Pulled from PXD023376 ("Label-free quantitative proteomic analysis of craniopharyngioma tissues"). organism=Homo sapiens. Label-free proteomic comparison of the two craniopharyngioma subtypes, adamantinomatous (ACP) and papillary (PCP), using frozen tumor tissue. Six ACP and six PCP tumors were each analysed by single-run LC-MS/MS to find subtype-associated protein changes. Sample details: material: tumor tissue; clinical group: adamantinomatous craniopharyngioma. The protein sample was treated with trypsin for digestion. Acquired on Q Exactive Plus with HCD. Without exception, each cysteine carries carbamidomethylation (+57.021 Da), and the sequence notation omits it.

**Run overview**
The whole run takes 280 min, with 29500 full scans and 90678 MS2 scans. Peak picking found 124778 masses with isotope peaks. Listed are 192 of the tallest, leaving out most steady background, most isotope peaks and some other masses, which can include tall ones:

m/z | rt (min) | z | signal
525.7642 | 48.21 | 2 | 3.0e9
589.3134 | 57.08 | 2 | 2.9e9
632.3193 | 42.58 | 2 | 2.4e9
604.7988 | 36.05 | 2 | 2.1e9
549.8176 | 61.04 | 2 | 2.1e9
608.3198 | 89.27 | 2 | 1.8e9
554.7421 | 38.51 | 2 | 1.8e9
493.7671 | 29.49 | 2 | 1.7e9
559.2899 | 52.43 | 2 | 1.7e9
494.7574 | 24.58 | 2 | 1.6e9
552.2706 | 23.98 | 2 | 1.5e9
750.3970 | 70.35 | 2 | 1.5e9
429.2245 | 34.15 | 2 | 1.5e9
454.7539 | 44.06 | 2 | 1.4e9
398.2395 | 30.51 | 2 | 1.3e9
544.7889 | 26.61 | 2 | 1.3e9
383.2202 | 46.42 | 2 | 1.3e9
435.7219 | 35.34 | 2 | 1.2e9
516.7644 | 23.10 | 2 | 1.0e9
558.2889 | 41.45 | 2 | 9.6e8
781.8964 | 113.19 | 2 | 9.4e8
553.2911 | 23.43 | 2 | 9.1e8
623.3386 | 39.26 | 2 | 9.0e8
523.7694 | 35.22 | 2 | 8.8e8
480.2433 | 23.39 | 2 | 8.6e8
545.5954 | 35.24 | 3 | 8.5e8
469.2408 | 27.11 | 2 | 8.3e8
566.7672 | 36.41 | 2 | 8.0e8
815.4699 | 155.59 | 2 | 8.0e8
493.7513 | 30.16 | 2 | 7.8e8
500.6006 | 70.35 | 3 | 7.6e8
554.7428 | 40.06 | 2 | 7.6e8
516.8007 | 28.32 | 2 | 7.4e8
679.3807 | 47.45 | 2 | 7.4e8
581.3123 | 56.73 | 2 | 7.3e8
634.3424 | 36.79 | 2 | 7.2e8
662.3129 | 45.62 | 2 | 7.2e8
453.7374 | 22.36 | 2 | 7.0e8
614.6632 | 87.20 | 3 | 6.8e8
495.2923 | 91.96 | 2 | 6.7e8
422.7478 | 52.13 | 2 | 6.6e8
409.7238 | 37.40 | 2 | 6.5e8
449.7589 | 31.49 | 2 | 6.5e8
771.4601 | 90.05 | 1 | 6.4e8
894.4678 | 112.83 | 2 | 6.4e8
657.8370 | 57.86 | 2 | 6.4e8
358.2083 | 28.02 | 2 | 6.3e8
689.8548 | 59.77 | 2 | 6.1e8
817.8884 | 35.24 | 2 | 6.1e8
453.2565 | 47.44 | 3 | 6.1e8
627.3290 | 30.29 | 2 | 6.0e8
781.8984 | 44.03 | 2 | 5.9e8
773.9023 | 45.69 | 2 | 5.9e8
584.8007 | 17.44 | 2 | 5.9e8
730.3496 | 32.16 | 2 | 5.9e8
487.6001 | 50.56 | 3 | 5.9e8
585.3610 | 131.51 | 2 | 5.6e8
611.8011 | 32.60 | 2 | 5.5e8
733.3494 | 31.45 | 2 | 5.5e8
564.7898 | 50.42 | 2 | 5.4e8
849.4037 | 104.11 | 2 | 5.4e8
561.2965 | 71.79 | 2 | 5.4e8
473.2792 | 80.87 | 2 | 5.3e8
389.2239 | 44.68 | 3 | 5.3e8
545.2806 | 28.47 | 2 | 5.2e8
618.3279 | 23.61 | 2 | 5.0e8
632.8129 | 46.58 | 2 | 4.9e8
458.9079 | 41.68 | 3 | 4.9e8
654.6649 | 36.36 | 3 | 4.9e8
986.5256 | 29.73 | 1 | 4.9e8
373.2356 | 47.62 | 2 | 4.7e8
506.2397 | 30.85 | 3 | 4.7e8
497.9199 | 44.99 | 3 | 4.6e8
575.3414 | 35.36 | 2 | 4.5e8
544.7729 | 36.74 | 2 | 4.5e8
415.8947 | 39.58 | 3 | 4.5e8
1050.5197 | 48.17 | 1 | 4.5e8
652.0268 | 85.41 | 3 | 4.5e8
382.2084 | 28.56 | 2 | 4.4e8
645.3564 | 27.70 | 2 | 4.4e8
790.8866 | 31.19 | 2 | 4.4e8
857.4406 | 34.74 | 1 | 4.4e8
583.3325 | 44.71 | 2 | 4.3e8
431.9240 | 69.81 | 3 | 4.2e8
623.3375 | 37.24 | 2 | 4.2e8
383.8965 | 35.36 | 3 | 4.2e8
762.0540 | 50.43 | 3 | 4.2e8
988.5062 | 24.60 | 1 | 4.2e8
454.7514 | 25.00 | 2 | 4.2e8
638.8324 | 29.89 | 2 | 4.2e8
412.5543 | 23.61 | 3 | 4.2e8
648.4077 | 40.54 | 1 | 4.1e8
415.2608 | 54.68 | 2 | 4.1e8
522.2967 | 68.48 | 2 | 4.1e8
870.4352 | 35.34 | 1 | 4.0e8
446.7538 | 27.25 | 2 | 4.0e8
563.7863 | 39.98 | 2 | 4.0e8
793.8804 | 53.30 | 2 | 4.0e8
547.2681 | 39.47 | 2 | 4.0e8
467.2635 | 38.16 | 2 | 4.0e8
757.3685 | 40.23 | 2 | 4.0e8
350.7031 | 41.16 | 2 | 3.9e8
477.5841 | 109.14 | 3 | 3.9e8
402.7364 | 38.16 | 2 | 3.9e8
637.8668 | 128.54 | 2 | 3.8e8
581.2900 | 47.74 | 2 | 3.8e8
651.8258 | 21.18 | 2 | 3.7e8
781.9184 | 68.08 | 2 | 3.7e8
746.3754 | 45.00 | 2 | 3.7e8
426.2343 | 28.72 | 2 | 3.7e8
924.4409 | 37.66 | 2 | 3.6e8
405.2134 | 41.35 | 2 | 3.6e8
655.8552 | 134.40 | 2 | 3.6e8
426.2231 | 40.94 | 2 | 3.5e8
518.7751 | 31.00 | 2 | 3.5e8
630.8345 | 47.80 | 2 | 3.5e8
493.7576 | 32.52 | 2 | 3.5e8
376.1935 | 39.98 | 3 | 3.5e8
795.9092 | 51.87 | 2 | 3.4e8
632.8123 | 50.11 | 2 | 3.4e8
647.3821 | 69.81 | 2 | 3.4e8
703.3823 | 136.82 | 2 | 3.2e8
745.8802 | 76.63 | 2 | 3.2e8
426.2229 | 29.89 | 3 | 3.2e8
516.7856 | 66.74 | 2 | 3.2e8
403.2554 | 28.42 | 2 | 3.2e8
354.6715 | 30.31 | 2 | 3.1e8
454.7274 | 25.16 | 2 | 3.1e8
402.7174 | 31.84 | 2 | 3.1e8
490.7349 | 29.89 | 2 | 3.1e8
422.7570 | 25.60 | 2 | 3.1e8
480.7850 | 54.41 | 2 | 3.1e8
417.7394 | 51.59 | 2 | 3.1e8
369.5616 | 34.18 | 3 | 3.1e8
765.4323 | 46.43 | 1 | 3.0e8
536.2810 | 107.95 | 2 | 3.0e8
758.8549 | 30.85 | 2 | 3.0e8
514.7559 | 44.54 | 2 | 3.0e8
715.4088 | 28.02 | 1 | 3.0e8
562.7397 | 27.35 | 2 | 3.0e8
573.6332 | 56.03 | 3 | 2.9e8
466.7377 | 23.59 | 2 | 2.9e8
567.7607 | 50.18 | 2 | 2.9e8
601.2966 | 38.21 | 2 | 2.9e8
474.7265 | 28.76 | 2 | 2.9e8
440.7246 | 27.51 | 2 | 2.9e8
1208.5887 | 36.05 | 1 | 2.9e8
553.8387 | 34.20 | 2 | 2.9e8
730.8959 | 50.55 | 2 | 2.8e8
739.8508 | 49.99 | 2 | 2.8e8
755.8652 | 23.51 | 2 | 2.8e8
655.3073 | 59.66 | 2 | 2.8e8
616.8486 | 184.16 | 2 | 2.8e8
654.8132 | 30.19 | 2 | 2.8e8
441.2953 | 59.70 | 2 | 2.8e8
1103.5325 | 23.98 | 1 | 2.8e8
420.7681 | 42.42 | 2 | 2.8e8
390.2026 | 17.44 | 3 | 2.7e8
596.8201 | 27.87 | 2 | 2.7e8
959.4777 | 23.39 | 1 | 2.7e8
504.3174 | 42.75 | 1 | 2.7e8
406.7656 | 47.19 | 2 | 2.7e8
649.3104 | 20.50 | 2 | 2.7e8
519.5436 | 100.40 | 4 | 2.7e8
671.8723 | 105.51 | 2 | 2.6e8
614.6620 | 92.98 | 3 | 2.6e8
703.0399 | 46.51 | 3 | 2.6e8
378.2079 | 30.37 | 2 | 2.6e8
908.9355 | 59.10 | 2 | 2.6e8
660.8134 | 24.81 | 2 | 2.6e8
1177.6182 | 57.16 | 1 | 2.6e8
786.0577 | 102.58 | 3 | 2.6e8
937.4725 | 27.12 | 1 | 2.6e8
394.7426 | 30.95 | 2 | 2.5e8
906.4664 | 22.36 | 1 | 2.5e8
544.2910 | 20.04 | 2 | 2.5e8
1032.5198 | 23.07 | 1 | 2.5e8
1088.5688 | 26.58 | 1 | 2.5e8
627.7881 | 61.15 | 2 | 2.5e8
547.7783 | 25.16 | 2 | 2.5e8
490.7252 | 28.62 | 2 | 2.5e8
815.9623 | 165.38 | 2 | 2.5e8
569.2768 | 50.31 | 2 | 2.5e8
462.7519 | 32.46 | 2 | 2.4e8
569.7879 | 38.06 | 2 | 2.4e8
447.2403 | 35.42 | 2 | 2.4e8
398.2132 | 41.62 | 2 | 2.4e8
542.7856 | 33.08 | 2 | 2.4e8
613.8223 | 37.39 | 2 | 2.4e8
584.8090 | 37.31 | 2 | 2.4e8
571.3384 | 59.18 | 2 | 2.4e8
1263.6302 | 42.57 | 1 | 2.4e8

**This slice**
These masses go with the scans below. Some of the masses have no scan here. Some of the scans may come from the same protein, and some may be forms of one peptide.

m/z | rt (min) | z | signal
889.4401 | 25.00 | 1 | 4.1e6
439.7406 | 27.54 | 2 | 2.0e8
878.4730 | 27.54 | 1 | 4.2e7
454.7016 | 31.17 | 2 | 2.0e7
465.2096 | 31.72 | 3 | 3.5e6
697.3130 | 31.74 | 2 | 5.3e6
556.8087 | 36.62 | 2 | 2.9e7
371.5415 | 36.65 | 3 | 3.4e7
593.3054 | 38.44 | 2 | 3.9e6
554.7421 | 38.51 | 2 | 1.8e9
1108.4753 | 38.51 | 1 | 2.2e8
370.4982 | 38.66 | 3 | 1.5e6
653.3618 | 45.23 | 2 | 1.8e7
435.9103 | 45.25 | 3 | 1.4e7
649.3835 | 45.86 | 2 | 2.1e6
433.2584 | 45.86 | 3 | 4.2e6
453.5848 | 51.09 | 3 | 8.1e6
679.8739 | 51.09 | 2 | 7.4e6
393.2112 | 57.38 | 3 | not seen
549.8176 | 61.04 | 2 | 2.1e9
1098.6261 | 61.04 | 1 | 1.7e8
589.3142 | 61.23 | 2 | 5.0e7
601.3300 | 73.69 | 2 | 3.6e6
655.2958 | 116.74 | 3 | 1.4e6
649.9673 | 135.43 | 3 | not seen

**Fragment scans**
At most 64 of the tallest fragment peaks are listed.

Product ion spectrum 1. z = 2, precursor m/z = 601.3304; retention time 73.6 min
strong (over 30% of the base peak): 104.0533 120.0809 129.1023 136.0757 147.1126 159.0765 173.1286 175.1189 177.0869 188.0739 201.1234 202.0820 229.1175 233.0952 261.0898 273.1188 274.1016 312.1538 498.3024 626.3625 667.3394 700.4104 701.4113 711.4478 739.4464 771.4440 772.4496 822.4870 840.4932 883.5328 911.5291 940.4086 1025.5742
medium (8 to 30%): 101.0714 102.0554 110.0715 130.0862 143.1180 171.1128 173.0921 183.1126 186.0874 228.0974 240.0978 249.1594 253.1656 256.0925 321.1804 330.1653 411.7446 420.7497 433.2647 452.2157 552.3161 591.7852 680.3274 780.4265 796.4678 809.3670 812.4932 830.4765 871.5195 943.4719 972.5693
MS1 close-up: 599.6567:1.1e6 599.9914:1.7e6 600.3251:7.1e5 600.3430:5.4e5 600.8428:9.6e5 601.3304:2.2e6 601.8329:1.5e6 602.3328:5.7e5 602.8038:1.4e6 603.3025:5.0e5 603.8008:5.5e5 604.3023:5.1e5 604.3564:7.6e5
Marked peaks: 911.53 [b_8] | 177.09 [y_2] | 739.45 [b_6] | 1025.57 [b_9] | 626.36 [b_5] | 840.49 [b_7] | 498.30 [b_4] | 159.08 [y_2-18] | 883.53 [a_8] | 273.12 [y_3-18] | 274.10 [y_3-17] | 822.49 [b_7-18] | 711.45 [a_6] | 411.74 [b_7-18^2] | 101.07 [imm(Q)] | 253.17 [b_2-17] | 812.49 [a_7] | 420.75 [b_7^2]
Peptide call: LRLDQLTANSA - 99%
Protein: Glial fibrillary acidic protein (GFAP, P14136)

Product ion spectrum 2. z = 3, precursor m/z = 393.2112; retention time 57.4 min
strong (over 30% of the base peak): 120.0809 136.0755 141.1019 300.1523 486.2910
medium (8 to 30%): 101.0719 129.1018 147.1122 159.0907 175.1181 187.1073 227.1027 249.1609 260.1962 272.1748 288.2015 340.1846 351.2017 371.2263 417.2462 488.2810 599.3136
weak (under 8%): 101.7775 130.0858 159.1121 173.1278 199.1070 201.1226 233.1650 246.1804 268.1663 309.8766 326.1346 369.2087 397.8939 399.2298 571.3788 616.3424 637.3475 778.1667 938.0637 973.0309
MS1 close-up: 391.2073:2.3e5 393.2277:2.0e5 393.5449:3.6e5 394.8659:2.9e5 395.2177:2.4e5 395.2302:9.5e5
Marked peaks: 136.08 [imm(Y)] | 300.15 [b_3] | 488.28 [y_4] | 288.20 [y_2] | 175.12 [y_1] | 599.31 [y_5-17] | 101.07 [imm(Q)] | 417.25 [y_3] | 371.23 [a_4] | 399.23 [b_4] | 616.34 [y_5]
Peptide call: LADVYQAELR - 99%
Protein: Glial fibrillary acidic protein (GFAP, P14136)

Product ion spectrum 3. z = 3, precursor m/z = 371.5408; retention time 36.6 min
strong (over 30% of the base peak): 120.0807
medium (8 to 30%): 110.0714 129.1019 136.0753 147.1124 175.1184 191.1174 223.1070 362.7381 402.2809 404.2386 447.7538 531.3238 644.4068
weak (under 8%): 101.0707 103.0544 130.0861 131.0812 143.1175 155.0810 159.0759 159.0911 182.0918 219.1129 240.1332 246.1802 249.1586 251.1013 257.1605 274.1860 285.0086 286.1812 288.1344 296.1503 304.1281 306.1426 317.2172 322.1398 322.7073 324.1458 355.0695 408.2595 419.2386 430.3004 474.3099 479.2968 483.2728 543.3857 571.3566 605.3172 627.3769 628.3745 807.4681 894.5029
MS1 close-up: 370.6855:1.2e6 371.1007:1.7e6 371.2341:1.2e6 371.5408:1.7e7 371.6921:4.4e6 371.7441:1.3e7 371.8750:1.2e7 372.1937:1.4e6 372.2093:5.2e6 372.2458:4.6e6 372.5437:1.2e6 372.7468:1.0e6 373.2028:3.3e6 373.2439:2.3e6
Marked peaks: 120.08 [imm(F)] | 531.32 [y_4] | 644.41 [y_5] | 136.08 [imm(Y)] | 223.11 [SY-28 internal] | 402.28 [y_3] | 191.12 [a_2] | 175.12 [y_1] | 447.75 [y_7^2] | 404.24 [y_6^2] | 807.47 [y_6] | 251.10 [SY internal] | 304.13 [ASY-18 internal] | 322.71 [y_5^2] | 483.27 [y_8^2] | 274.19 [y_2] | 219.11 [b_2] | 131.08 [AS-28 internal] | 159.08 [AS internal] | 894.50 [y_7] | 257.16 [y_2-17] | 322.14 [ASY internal] | 306.14 [b_3] | 627.38 [y_5-17] | 288.13 [b_3-18]
Peptide call: FASYIEKVR - 99%
Protein: Glial fibrillary acidic protein (GFAP, P14136)

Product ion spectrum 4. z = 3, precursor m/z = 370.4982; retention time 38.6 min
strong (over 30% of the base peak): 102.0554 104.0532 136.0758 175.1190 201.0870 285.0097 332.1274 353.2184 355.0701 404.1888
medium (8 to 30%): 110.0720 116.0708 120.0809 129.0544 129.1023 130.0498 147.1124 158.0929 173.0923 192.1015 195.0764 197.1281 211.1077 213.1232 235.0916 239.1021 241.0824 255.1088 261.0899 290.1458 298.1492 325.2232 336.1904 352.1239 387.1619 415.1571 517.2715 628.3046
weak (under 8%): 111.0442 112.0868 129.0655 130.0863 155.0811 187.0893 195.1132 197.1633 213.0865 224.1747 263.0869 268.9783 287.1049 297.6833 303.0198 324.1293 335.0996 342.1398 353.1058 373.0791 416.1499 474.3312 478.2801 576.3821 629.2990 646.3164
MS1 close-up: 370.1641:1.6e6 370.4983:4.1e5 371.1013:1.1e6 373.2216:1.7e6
Marked peaks: 175.12 [y_1] | 404.19 [y_3] | 201.09 [b_2] | 102.06 [imm(E)] | 104.05 [imm(M)] | 332.13 [b_3] | 173.09 [a_2] | 517.27 [y_4] | 158.09 [y_1-17] | 387.16 [y_3-17] | 628.30 [y_5-18] | 290.15 [y_2] | 646.32 [y_5] | 112.09 [imm(R-17)]
Peptide call: AEMMELNDR isolated at M+1 - 99%
Protein: Glial fibrillary acidic protein (GFAP, P14136)

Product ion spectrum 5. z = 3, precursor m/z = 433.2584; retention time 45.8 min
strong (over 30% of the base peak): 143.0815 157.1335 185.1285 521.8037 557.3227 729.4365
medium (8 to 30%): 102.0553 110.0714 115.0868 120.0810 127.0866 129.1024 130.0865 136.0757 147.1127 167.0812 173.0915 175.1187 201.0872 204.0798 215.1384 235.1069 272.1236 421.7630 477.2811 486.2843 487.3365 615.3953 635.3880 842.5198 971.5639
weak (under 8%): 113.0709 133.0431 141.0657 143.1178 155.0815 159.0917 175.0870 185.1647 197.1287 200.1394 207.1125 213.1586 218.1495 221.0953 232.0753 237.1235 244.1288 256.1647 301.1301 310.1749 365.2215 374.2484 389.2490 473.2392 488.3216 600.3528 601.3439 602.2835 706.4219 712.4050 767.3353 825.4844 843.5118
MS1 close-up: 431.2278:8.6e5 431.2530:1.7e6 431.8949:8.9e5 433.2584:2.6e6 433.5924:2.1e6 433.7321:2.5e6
Marked peaks: 157.13 [a_2] | 557.32 [y_10^2] | 729.44 [y_6] | 521.80 [y_9^2] | 143.08 [AA internal] | 185.13 [b_2] | 115.09 [AA-28 internal] | 147.11 [y_1] | 842.52 [y_7] | 272.12 [AAE internal] | 129.10 [y_1-18] | 421.76 [y_7^2] | 486.28 [y_8^2] | 477.28 [y_8-18^2] | 102.06 [imm(E)] | 971.56 [y_8] | 615.40 [y_5] | 130.09 [y_1-17] | 201.09 [AE internal] | 487.34 [y_4] | 173.09 [AE-28 internal] | 365.22 [y_6^2] | 712.41 [y_6-17] | 374.25 [y_3] | 200.14 [y_2-18] | 218.15 [y_2] | 256.16 [b_3]
Peptide call: ALAAELNQLRAK - 99%
Protein: Glial fibrillary acidic protein (GFAP, P14136)
Looks chimeric with: CAFVLTR/2 at m/z 433.73, with 175.12 [y_1] | 232.08 [b_2] | 389.25 [y_3] | 488.32 [y_4] | 635.39 [y_5] | 706.42 [y_6]

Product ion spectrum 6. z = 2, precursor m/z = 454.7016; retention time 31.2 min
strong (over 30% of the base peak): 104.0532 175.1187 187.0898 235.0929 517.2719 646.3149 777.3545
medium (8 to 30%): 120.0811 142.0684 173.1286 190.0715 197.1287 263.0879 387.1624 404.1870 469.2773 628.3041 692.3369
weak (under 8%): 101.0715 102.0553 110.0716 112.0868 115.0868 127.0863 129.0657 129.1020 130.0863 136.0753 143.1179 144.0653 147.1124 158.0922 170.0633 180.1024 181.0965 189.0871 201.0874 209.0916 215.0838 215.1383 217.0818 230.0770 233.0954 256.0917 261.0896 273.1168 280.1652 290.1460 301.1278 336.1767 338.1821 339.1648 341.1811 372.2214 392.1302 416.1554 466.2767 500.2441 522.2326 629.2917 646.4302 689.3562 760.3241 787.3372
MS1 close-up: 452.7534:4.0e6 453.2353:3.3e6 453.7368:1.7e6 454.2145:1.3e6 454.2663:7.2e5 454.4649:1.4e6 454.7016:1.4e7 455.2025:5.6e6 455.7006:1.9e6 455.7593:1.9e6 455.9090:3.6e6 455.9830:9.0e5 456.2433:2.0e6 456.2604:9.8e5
Marked peaks: 646.31 [y_5] | 777.35 [y_6] | 104.05 [imm(M)] | 235.09 [a_2] | 175.12 [y_1] | 517.27 [y_4] | 628.30 [y_5-18] | 263.09 [b_2] | 404.19 [y_3] | 387.16 [y_3-17] | 233.10 [ME-28 internal] | 261.09 [ME internal] | 158.09 [y_1-17] | 629.29 [y_5-17] | 392.13 [b_3] | 230.08 [ND internal] | 290.15 [y_2] | 112.09 [imm(R-17)] | 102.06 [imm(E)] | 500.24 [y_4-17] | 760.32 [y_6-17] | 273.12 [y_2-17]
Peptide call: MMELNDR - 99%
Protein: Glial fibrillary acidic protein (GFAP, P14136)

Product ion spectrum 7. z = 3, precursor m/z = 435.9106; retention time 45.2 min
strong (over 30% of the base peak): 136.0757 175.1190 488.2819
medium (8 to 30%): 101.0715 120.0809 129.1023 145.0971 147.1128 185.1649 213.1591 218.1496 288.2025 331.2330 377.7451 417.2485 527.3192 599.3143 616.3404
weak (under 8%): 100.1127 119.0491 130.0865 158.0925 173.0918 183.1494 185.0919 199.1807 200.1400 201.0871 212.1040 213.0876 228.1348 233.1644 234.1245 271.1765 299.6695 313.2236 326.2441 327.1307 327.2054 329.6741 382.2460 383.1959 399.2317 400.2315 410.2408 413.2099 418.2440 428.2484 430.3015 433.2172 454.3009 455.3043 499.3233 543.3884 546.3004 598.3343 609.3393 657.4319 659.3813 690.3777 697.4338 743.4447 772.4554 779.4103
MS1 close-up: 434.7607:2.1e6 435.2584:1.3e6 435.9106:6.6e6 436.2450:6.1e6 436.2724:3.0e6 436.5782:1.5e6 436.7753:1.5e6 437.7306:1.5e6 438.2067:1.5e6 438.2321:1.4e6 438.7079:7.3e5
Compared with scan 2, this peptide measures about 128.10 Da heavier. Recurring here: scan 2's y_1, y_2, y_3, y_4 and y_5. Shifted by that mass: that scan's b_3 to 428.25 (b_4 here), b_4 to 527.32 (b_5 here).
Marked peaks: 136.08 [imm(Y)] | 488.28 [y_4] | 175.12 [y_1] | 527.32 [b_5] | 288.20 [y_2] | 599.31 [y_5-17] | 616.34 [y_5] | 101.07 [imm(Q)] | 417.25 [y_3] | 499.32 [a_5] | 428.25 [b_4] | 690.38 [b_6] | 173.09 [AE-28 internal] | 271.18 [y_2-17] | 158.09 [y_1-17] | 410.24 [b_4-18] | 313.22 [b_3] | 201.09 [AE internal] | 299.67 [y_5-18^2] | 598.33 [y_5-18] | 399.23 [y_3-18] | 779.41 [y_6]
Peptide call: KLADVYQAELR - 99%
Protein: Glial fibrillary acidic protein (GFAP, P14136)

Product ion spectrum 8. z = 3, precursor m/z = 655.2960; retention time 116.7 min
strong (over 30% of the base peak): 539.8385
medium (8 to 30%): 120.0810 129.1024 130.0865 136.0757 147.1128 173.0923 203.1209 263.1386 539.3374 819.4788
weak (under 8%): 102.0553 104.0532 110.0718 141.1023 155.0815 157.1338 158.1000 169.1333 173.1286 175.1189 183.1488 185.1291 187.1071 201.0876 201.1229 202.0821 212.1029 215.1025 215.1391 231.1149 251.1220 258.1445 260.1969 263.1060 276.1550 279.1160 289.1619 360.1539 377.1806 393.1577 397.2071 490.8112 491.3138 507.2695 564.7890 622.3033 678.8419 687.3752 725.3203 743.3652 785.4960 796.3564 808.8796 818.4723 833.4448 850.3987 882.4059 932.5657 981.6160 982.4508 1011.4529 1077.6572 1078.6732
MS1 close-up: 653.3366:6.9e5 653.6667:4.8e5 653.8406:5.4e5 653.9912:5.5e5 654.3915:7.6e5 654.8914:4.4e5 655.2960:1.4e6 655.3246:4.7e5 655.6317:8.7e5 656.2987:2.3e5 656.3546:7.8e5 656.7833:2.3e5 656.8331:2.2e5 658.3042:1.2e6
Marked peaks: 147.11 [y_1] | 129.10 [y_1-18] | 120.08 [imm(F)] | 136.08 [imm(Y)] | 173.09 [a_2] | 130.09 [y_1-17] | 201.09 [b_2] | 102.06 [imm(E)] | 622.30 [y_10^2] | 743.37 [y_12^2] | 678.84 [y_11^2] | 564.79 [y_9^2] | 258.14 [y_2-18] | 104.05 [imm(M)] | 276.16 [y_2] | 808.88 [y_13^2] | 882.41 [y_14^2] | 850.40 [y_14-64^2] | 507.27 [y_8^2]
Peptide call: AEM(ox)MELN(deam)DRFASYIEK - 80%; or AEMM(ox)ELN(deam)DRFASYIEK - 15%
Protein: Glial fibrillary acidic protein (GFAP, P14136)

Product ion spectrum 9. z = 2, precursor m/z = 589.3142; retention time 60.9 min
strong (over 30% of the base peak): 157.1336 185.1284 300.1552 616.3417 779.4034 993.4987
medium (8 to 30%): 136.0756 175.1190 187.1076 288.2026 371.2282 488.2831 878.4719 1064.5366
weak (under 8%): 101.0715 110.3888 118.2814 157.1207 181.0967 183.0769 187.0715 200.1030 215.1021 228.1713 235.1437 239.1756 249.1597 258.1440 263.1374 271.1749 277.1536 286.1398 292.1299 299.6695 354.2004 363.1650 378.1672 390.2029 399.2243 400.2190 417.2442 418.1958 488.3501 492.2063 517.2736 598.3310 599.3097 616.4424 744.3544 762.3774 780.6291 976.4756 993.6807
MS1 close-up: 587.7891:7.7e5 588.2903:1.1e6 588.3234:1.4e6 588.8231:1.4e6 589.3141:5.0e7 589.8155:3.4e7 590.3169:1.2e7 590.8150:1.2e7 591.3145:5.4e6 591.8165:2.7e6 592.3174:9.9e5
The same neutral mass as scan 2, at another charge, but 3 min later. Shared peaks include that scan's b_3, b_4, y_1, y_2, y_3, y_4 and y_5.
Marked peaks: 779.40 [y_6] | 300.16 [b_3] | 993.50 [y_8] | 157.13 [a_2] | 616.34 [y_5] | 185.13 [b_2] | 1064.54 [y_9] | 878.47 [y_7] | 288.20 [y_2] | 187.11 [DV-28 internal] | 488.28 [y_4] | 371.23 [a_4] | 136.08 [imm(Y)] | 175.12 [y_1] | 292.13 [YQ internal] | 417.24 [y_3] | 286.14 [ADV internal] | 599.31 [y_5-17] | 215.10 [DV internal] | 200.10 [QA internal] | 187.07 [AD internal] | 976.48 [y_8-17] | 363.17 [YQA internal] | 598.33 [y_5-18] | 390.20 [y_6^2] | 399.22 [b_4] | 235.14 [VY-28 internal] | 271.17 [y_2-17] | 744.35 [b_7-17] | 378.17 [DVY internal] | 101.07 [imm(Q)] | 762.38 [y_6-17] | 263.14 [VY internal] | 492.21 [YQAE internal] | 400.22 [y_3-17] | 299.67 [y_5-18^2]
Peptide call: LADVYQAELR - 99%
Protein: Glial fibrillary acidic protein (GFAP, P14136)

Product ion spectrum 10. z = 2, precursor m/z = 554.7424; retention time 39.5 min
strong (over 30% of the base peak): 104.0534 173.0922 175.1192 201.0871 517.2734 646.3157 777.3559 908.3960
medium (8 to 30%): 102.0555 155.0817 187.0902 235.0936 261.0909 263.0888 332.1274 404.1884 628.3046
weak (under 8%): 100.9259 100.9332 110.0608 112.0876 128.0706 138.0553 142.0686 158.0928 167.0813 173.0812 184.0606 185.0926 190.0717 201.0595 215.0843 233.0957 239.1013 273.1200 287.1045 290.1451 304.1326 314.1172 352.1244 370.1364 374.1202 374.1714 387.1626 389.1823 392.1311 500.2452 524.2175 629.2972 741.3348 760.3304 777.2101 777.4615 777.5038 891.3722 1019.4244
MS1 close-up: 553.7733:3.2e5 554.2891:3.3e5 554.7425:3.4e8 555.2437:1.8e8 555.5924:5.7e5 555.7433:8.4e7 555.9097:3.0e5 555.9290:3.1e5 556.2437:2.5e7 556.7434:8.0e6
Relative to scan 6, the neutral mass is about 200.08 Da heavier. The peaks in common include scan 6's y_1, y_2, y_3, y_4, y_5 and y_6.
Marked peaks: 201.09 [b_2] | 173.09 [a_2] | 777.36 [y_6] | 646.32 [y_5] | 908.40 [y_7] | 517.27 [y_4] | 104.05 [imm(M)] | 175.12 [y_1] | 102.06 [imm(E)] | 332.13 [b_3] | 235.09 [MM-28 internal] | 404.19 [y_3] | 261.09 [EM internal] | 263.09 [MM internal] | 628.30 [y_5-18] | 387.16 [y_3-17] | 392.13 [EMM internal] | 233.10 [EM-28 internal] | 290.15 [y_2] | 1019.42 [y_8-18] | 374.12 [EMM-18 internal] | 500.25 [y_4-17] | 314.12 [b_3-18] | 158.09 [y_1-17] | 273.12 [y_2-17] | 760.33 [y_6-17] | 891.37 [y_7-17] | 389.18 [y_6^2] | 374.17 [MEL internal] | 112.09 [imm(R-17)] | 304.13 [a_3]
Peptide call: AEMMELNDR - 99%
Protein: Glial fibrillary acidic protein (GFAP, P14136)

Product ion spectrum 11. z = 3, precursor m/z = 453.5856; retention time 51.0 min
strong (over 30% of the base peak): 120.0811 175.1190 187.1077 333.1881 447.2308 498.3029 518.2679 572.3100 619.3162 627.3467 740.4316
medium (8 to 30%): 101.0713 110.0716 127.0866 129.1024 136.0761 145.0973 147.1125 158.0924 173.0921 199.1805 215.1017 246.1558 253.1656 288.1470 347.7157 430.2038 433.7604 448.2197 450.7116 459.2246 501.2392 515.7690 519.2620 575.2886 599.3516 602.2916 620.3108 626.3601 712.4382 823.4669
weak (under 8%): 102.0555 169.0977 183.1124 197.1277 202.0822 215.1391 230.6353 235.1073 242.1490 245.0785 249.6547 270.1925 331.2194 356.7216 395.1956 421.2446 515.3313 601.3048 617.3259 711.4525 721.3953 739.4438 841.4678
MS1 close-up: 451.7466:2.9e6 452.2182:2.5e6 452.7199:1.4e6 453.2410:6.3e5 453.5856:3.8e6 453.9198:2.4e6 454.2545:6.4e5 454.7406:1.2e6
Marked peaks: 627.35 [b_5] | 447.23 [y_4] | 518.27 [y_5] | 619.32 [y_6] | 175.12 [y_1] | 498.30 [b_4] | 740.43 [b_6] | 333.19 [y_3] | 599.35 [a_5] | 430.20 [y_4-17] | 145.10 [TA-28 internal] | 253.17 [b_2-17] | 158.09 [y_1-17] | 501.24 [y_5-17] | 712.44 [a_6] | 823.47 [b_7-18] | 127.09 [b_2-17^2] | 173.09 [TA internal] | 602.29 [y_6-17] | 246.16 [y_2] | 215.14 [LT internal] | 421.24 [b_7^2] | 197.13 [LT-18 internal] | 245.08 [DQ(deam) internal] | 601.30 [y_6-18] | 202.08 [NS internal] | 270.19 [b_2] | 249.65 [b_4^2]
Peptide call: LRLDQ(deam)LTANSAR - 98%
Protein: Glial fibrillary acidic protein (GFAP, P14136)

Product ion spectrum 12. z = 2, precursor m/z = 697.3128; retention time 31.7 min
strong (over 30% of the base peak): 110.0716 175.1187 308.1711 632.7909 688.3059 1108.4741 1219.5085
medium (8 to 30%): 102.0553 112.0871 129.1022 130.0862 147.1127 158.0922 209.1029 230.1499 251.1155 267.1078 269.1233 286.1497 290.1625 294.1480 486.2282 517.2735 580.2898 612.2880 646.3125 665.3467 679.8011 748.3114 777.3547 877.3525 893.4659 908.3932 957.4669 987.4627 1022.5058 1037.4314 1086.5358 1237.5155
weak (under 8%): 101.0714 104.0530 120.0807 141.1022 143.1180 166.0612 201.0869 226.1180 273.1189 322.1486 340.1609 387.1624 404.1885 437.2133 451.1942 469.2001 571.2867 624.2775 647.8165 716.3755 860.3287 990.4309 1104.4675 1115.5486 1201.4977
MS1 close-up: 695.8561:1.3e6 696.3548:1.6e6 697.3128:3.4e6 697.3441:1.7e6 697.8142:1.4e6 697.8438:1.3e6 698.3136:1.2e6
Compared with scan 10, the neutral mass is about 285.14 Da heavier. The peaks in common include scan 10's y_1, y_3, y_4, y_5, y_6 and y_7. Shifted by that mass: scan 10's b_2 to 486.23 (b_4 here).
Marked peaks: 175.12 [y_1] | 632.79 [y_10^2] | 688.31 [precursor-18^2] | 1219.51 [b_10] | 1108.47 [y_9] | 877.35 [b_7] | 517.27 [y_4] | 908.39 [y_7] | 777.35 [y_6] | 269.12 [b_2-17] | 646.31 [y_5] | 1037.43 [y_8] | 286.15 [b_2] | 102.06 [a_1] | 486.23 [b_4] | 112.09 [imm(R-17)] | 158.09 [y_1-17] | 748.31 [b_6] | 624.28 [y_10-17^2] | 990.43 [b_8] | 387.16 [y_3-17] | 404.19 [y_3] | 469.20 [b_4-17] | 273.12 [y_2-17] | 201.09 [AE internal] | 1201.50 [b_10-18] | 104.05 [imm(M)] | 340.16 [b_3-17] | 1104.47 [b_9] | 860.33 [b_7-17]
Peptide call: ERAEMMELNDR - 99%
Protein: Glial fibrillary acidic protein (GFAP, P14136)

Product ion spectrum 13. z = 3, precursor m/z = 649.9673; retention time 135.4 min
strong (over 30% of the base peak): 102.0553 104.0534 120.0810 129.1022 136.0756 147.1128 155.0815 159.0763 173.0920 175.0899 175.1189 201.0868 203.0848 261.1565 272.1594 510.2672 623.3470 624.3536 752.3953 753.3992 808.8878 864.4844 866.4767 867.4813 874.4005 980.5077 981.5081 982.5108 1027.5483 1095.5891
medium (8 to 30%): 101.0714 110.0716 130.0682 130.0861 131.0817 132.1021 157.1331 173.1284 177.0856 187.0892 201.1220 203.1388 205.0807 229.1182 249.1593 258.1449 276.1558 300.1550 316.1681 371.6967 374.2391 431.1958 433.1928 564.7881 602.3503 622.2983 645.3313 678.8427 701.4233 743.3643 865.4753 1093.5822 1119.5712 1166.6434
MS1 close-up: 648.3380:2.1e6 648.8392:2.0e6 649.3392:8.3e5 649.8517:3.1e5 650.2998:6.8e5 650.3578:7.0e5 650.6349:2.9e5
Marked peaks: 173.09 [a_2] | 201.09 [b_2] | 136.08 [imm(Y)] | 104.05 [imm(M)] | 120.08 [imm(F)] | 129.10 [y_1-18] | 874.40 [y_14^2] | 808.89 [y_13^2] | 102.06 [imm(E)] | 147.11 [y_1] | 743.36 [y_12^2] | 130.07 [y_2-17^2] | 130.09 [y_1-17] | 258.14 [y_2-18] | 564.79 [y_9^2] | 678.84 [y_11^2] | 276.16 [y_2] | 622.30 [y_10^2]
Peptide call: AEMMELN(deam)DRFASYIEK - 98%
Protein: Glial fibrillary acidic protein (GFAP, P14136)

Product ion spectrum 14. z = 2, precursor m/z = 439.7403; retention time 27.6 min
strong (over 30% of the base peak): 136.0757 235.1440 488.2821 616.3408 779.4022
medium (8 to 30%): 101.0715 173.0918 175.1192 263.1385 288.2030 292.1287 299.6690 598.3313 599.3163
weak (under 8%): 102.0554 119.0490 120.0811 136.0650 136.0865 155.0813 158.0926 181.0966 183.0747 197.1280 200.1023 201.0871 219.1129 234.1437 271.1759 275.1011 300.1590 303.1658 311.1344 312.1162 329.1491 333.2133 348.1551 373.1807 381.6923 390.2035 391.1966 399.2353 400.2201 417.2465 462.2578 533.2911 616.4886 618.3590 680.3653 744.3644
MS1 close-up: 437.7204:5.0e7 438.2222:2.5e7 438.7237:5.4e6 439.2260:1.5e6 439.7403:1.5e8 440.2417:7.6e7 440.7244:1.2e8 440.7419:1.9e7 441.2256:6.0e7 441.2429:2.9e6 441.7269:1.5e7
Compared with scan 2, this peptide measures about 299.15 Da lighter. The peaks in common include that scan's y_1, y_2, y_3, y_4 and y_5.
Marked peaks: 136.08 [imm(Y)] | 616.34 [y_5] | 235.14 [a_2] | 488.28 [y_4] | 779.40 [y_6] | 288.20 [y_2] | 599.32 [y_5-17] | 175.12 [y_1] | 598.33 [y_5-18] | 299.67 [y_5-18^2] | 101.07 [imm(Q)] | 173.09 [AE-28 internal] | 292.13 [YQ internal] | 263.14 [b_2] | 417.25 [y_3] | 201.09 [AE internal] | 102.06 [imm(E)] | 158.09 [y_1-17] | 271.18 [y_2-17] | 399.24 [y_3-18] | 391.20 [b_3] | 390.20 [y_6^2] | 300.16 [y_5-17^2] | 381.69 [y_6-17^2] | 200.10 [QA internal] | 183.07 [AE-18 internal] | 400.22 [y_3-17]
Peptide call: VYQAELR - 99%
Protein: Glial fibrillary acidic protein (GFAP, P14136)

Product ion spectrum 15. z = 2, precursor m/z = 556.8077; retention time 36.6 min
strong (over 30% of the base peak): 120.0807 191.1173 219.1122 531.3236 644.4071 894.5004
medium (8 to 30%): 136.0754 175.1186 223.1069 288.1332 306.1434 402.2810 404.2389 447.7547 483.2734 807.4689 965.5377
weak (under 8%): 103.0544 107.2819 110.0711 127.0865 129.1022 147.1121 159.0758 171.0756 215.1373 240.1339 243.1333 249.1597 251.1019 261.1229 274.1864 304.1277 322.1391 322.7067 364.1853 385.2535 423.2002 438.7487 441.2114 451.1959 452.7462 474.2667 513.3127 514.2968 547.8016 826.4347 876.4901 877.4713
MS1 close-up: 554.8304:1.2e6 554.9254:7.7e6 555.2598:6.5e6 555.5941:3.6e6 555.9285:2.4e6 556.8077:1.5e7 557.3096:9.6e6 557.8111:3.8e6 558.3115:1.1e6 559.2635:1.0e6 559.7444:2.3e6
Same neutral mass as scan 3, in a different charge state and at about the same time. Recurring here: scan 3's y_4, y_5, y_5^2, y_6, y_6^2, y_7, y_7^2 and y_8^2.
Marked peaks: 120.08 [imm(F)] | 894.50 [y_7] | 191.12 [a_2] | 644.41 [y_5] | 219.11 [b_2] | 531.32 [y_4] | 447.75 [y_7^2] | 807.47 [y_6] | 965.54 [y_8] | 175.12 [y_1] | 223.11 [SY-28 internal] | 483.27 [y_8^2] | 136.08 [imm(Y)] | 402.28 [y_3] | 306.14 [b_3] | 288.13 [b_3-18] | 404.24 [y_6^2] | 251.10 [SY internal] | 322.71 [y_5^2] | 274.19 [y_2] | 451.20 [b_4-18] | 438.75 [y_7-18^2] | 474.27 [y_8-18^2] | 877.47 [y_7-17] | 547.80 [precursor-18^2] | 304.13 [ASY-18 internal] | 159.08 [AS internal] | 364.19 [SYI internal] | 514.30 [y_4-17] | 513.31 [y_4-18] | 243.13 [IE internal] | 215.14 [IE-28 internal] | 876.49 [y_7-18] | 385.25 [y_3-17] | 322.14 [ASY internal]
Peptide call: FASYIEKVR - 99%
Protein: Glial fibrillary acidic protein (GFAP, P14136)

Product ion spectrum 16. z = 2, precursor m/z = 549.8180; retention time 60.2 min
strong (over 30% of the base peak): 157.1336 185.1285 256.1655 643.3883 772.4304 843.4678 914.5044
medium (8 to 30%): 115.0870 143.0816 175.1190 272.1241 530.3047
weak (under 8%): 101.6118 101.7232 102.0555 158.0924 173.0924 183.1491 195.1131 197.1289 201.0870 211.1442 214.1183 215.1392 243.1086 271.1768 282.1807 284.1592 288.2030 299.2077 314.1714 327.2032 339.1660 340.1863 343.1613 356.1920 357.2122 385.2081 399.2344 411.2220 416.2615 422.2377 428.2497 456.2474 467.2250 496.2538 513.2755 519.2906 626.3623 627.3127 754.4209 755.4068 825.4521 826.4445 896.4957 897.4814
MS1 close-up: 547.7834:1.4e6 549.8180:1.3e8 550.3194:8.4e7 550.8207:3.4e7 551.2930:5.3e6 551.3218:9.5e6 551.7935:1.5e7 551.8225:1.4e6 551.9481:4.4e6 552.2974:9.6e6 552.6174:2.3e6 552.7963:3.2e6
Against scan 5, this peptide measures about 199.13 Da lighter. Shared peaks include scan 5's b_2 and b_3. Shifted by that mass: scan 5's y_3 to 175.12 (y_1 here), y_4 to 288.20 (y_2 here), y_5 to 416.26 (y_3 here), y_6 to 530.30 (y_4 here), y_7 to 643.39 (y_5 here).
Marked peaks: 157.13 [a_2] | 914.50 [y_8] | 185.13 [b_2] | 843.47 [y_7] | 772.43 [y_6] | 643.39 [y_5] | 256.17 [b_3] | 530.30 [y_4] | 175.12 [y_1] | 143.08 [AA internal] | 115.09 [AA-28 internal] | 272.12 [AAE internal] | 288.20 [y_2] | 201.09 [AE internal] | 416.26 [y_3] | 754.42 [y_6-18] | 385.21 [LAAE internal] | 327.20 [b_4] | 897.48 [y_8-17] | 173.09 [AE-28 internal] | 513.28 [y_4-17] | 102.06 [imm(E)] | 299.21 [a_4] | 243.11 [NQ internal] | 356.19 [LNQ internal] | 826.44 [y_7-17] | 314.17 [AEL internal] | 626.36 [y_5-17] | 456.25 [b_5] | 399.23 [y_3-17] | 755.41 [y_6-17] | 422.24 [y_7^2] | 158.09 [y_1-17] | 271.18 [y_2-17] | 896.50 [y_8-18] | 428.25 [a_5] | 825.45 [y_7-18]
Peptide call: ALAAELNQLR - 99%
Protein: Glial fibrillary acidic protein (GFAP, P14136)

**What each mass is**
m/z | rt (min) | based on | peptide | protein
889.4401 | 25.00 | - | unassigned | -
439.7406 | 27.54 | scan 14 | VYQAELR | GFAP
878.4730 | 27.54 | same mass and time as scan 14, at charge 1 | VYQAELR | GFAP
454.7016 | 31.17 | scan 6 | MMELNDR | GFAP
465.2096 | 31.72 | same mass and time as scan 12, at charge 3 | ERAEMMELNDR | GFAP
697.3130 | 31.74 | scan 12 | ERAEMMELNDR | GFAP
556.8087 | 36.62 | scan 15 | FASYIEKVR | GFAP
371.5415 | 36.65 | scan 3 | FASYIEKVR | GFAP
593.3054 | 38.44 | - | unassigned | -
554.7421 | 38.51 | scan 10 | AEMMELNDR | GFAP
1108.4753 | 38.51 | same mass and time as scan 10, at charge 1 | AEMMELNDR | GFAP
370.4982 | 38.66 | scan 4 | AEMMELNDR isolated at M+1 | GFAP
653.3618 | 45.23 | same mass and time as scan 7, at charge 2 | KLADVYQAELR | GFAP
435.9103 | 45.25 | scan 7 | KLADVYQAELR | GFAP
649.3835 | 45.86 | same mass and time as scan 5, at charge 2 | ALAAELNQLRAK | GFAP
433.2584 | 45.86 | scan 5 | ALAAELNQLRAK | GFAP
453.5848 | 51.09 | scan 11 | LRLDQ(deam)LTANSAR | GFAP
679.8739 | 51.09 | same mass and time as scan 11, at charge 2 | LRLDQ(deam)LTANSAR | GFAP
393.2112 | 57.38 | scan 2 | LADVYQAELR | GFAP
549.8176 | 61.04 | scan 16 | ALAAELNQLR | GFAP
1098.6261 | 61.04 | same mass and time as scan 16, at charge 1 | ALAAELNQLR | GFAP
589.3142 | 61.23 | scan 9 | LADVYQAELR | GFAP
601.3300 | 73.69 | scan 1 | LRLDQLTANSA | GFAP
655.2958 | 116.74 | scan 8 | AEM(ox)MELN(deam)DRFASYIEK (site uncertain) | GFAP
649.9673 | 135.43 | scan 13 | AEMMELN(deam)DRFASYIEK | GFAP

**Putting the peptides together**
- Scans 1, 2, 3, 4, 5, 6, 7, 8, 9, 10, 11, 12, 13, 14, 15 and 16: 12 peptides of Glial fibrillary acidic protein (GFAP, P14136). These scans cover residues 69-88, 96-107, 111-121 and 125-136 of its 432 residues.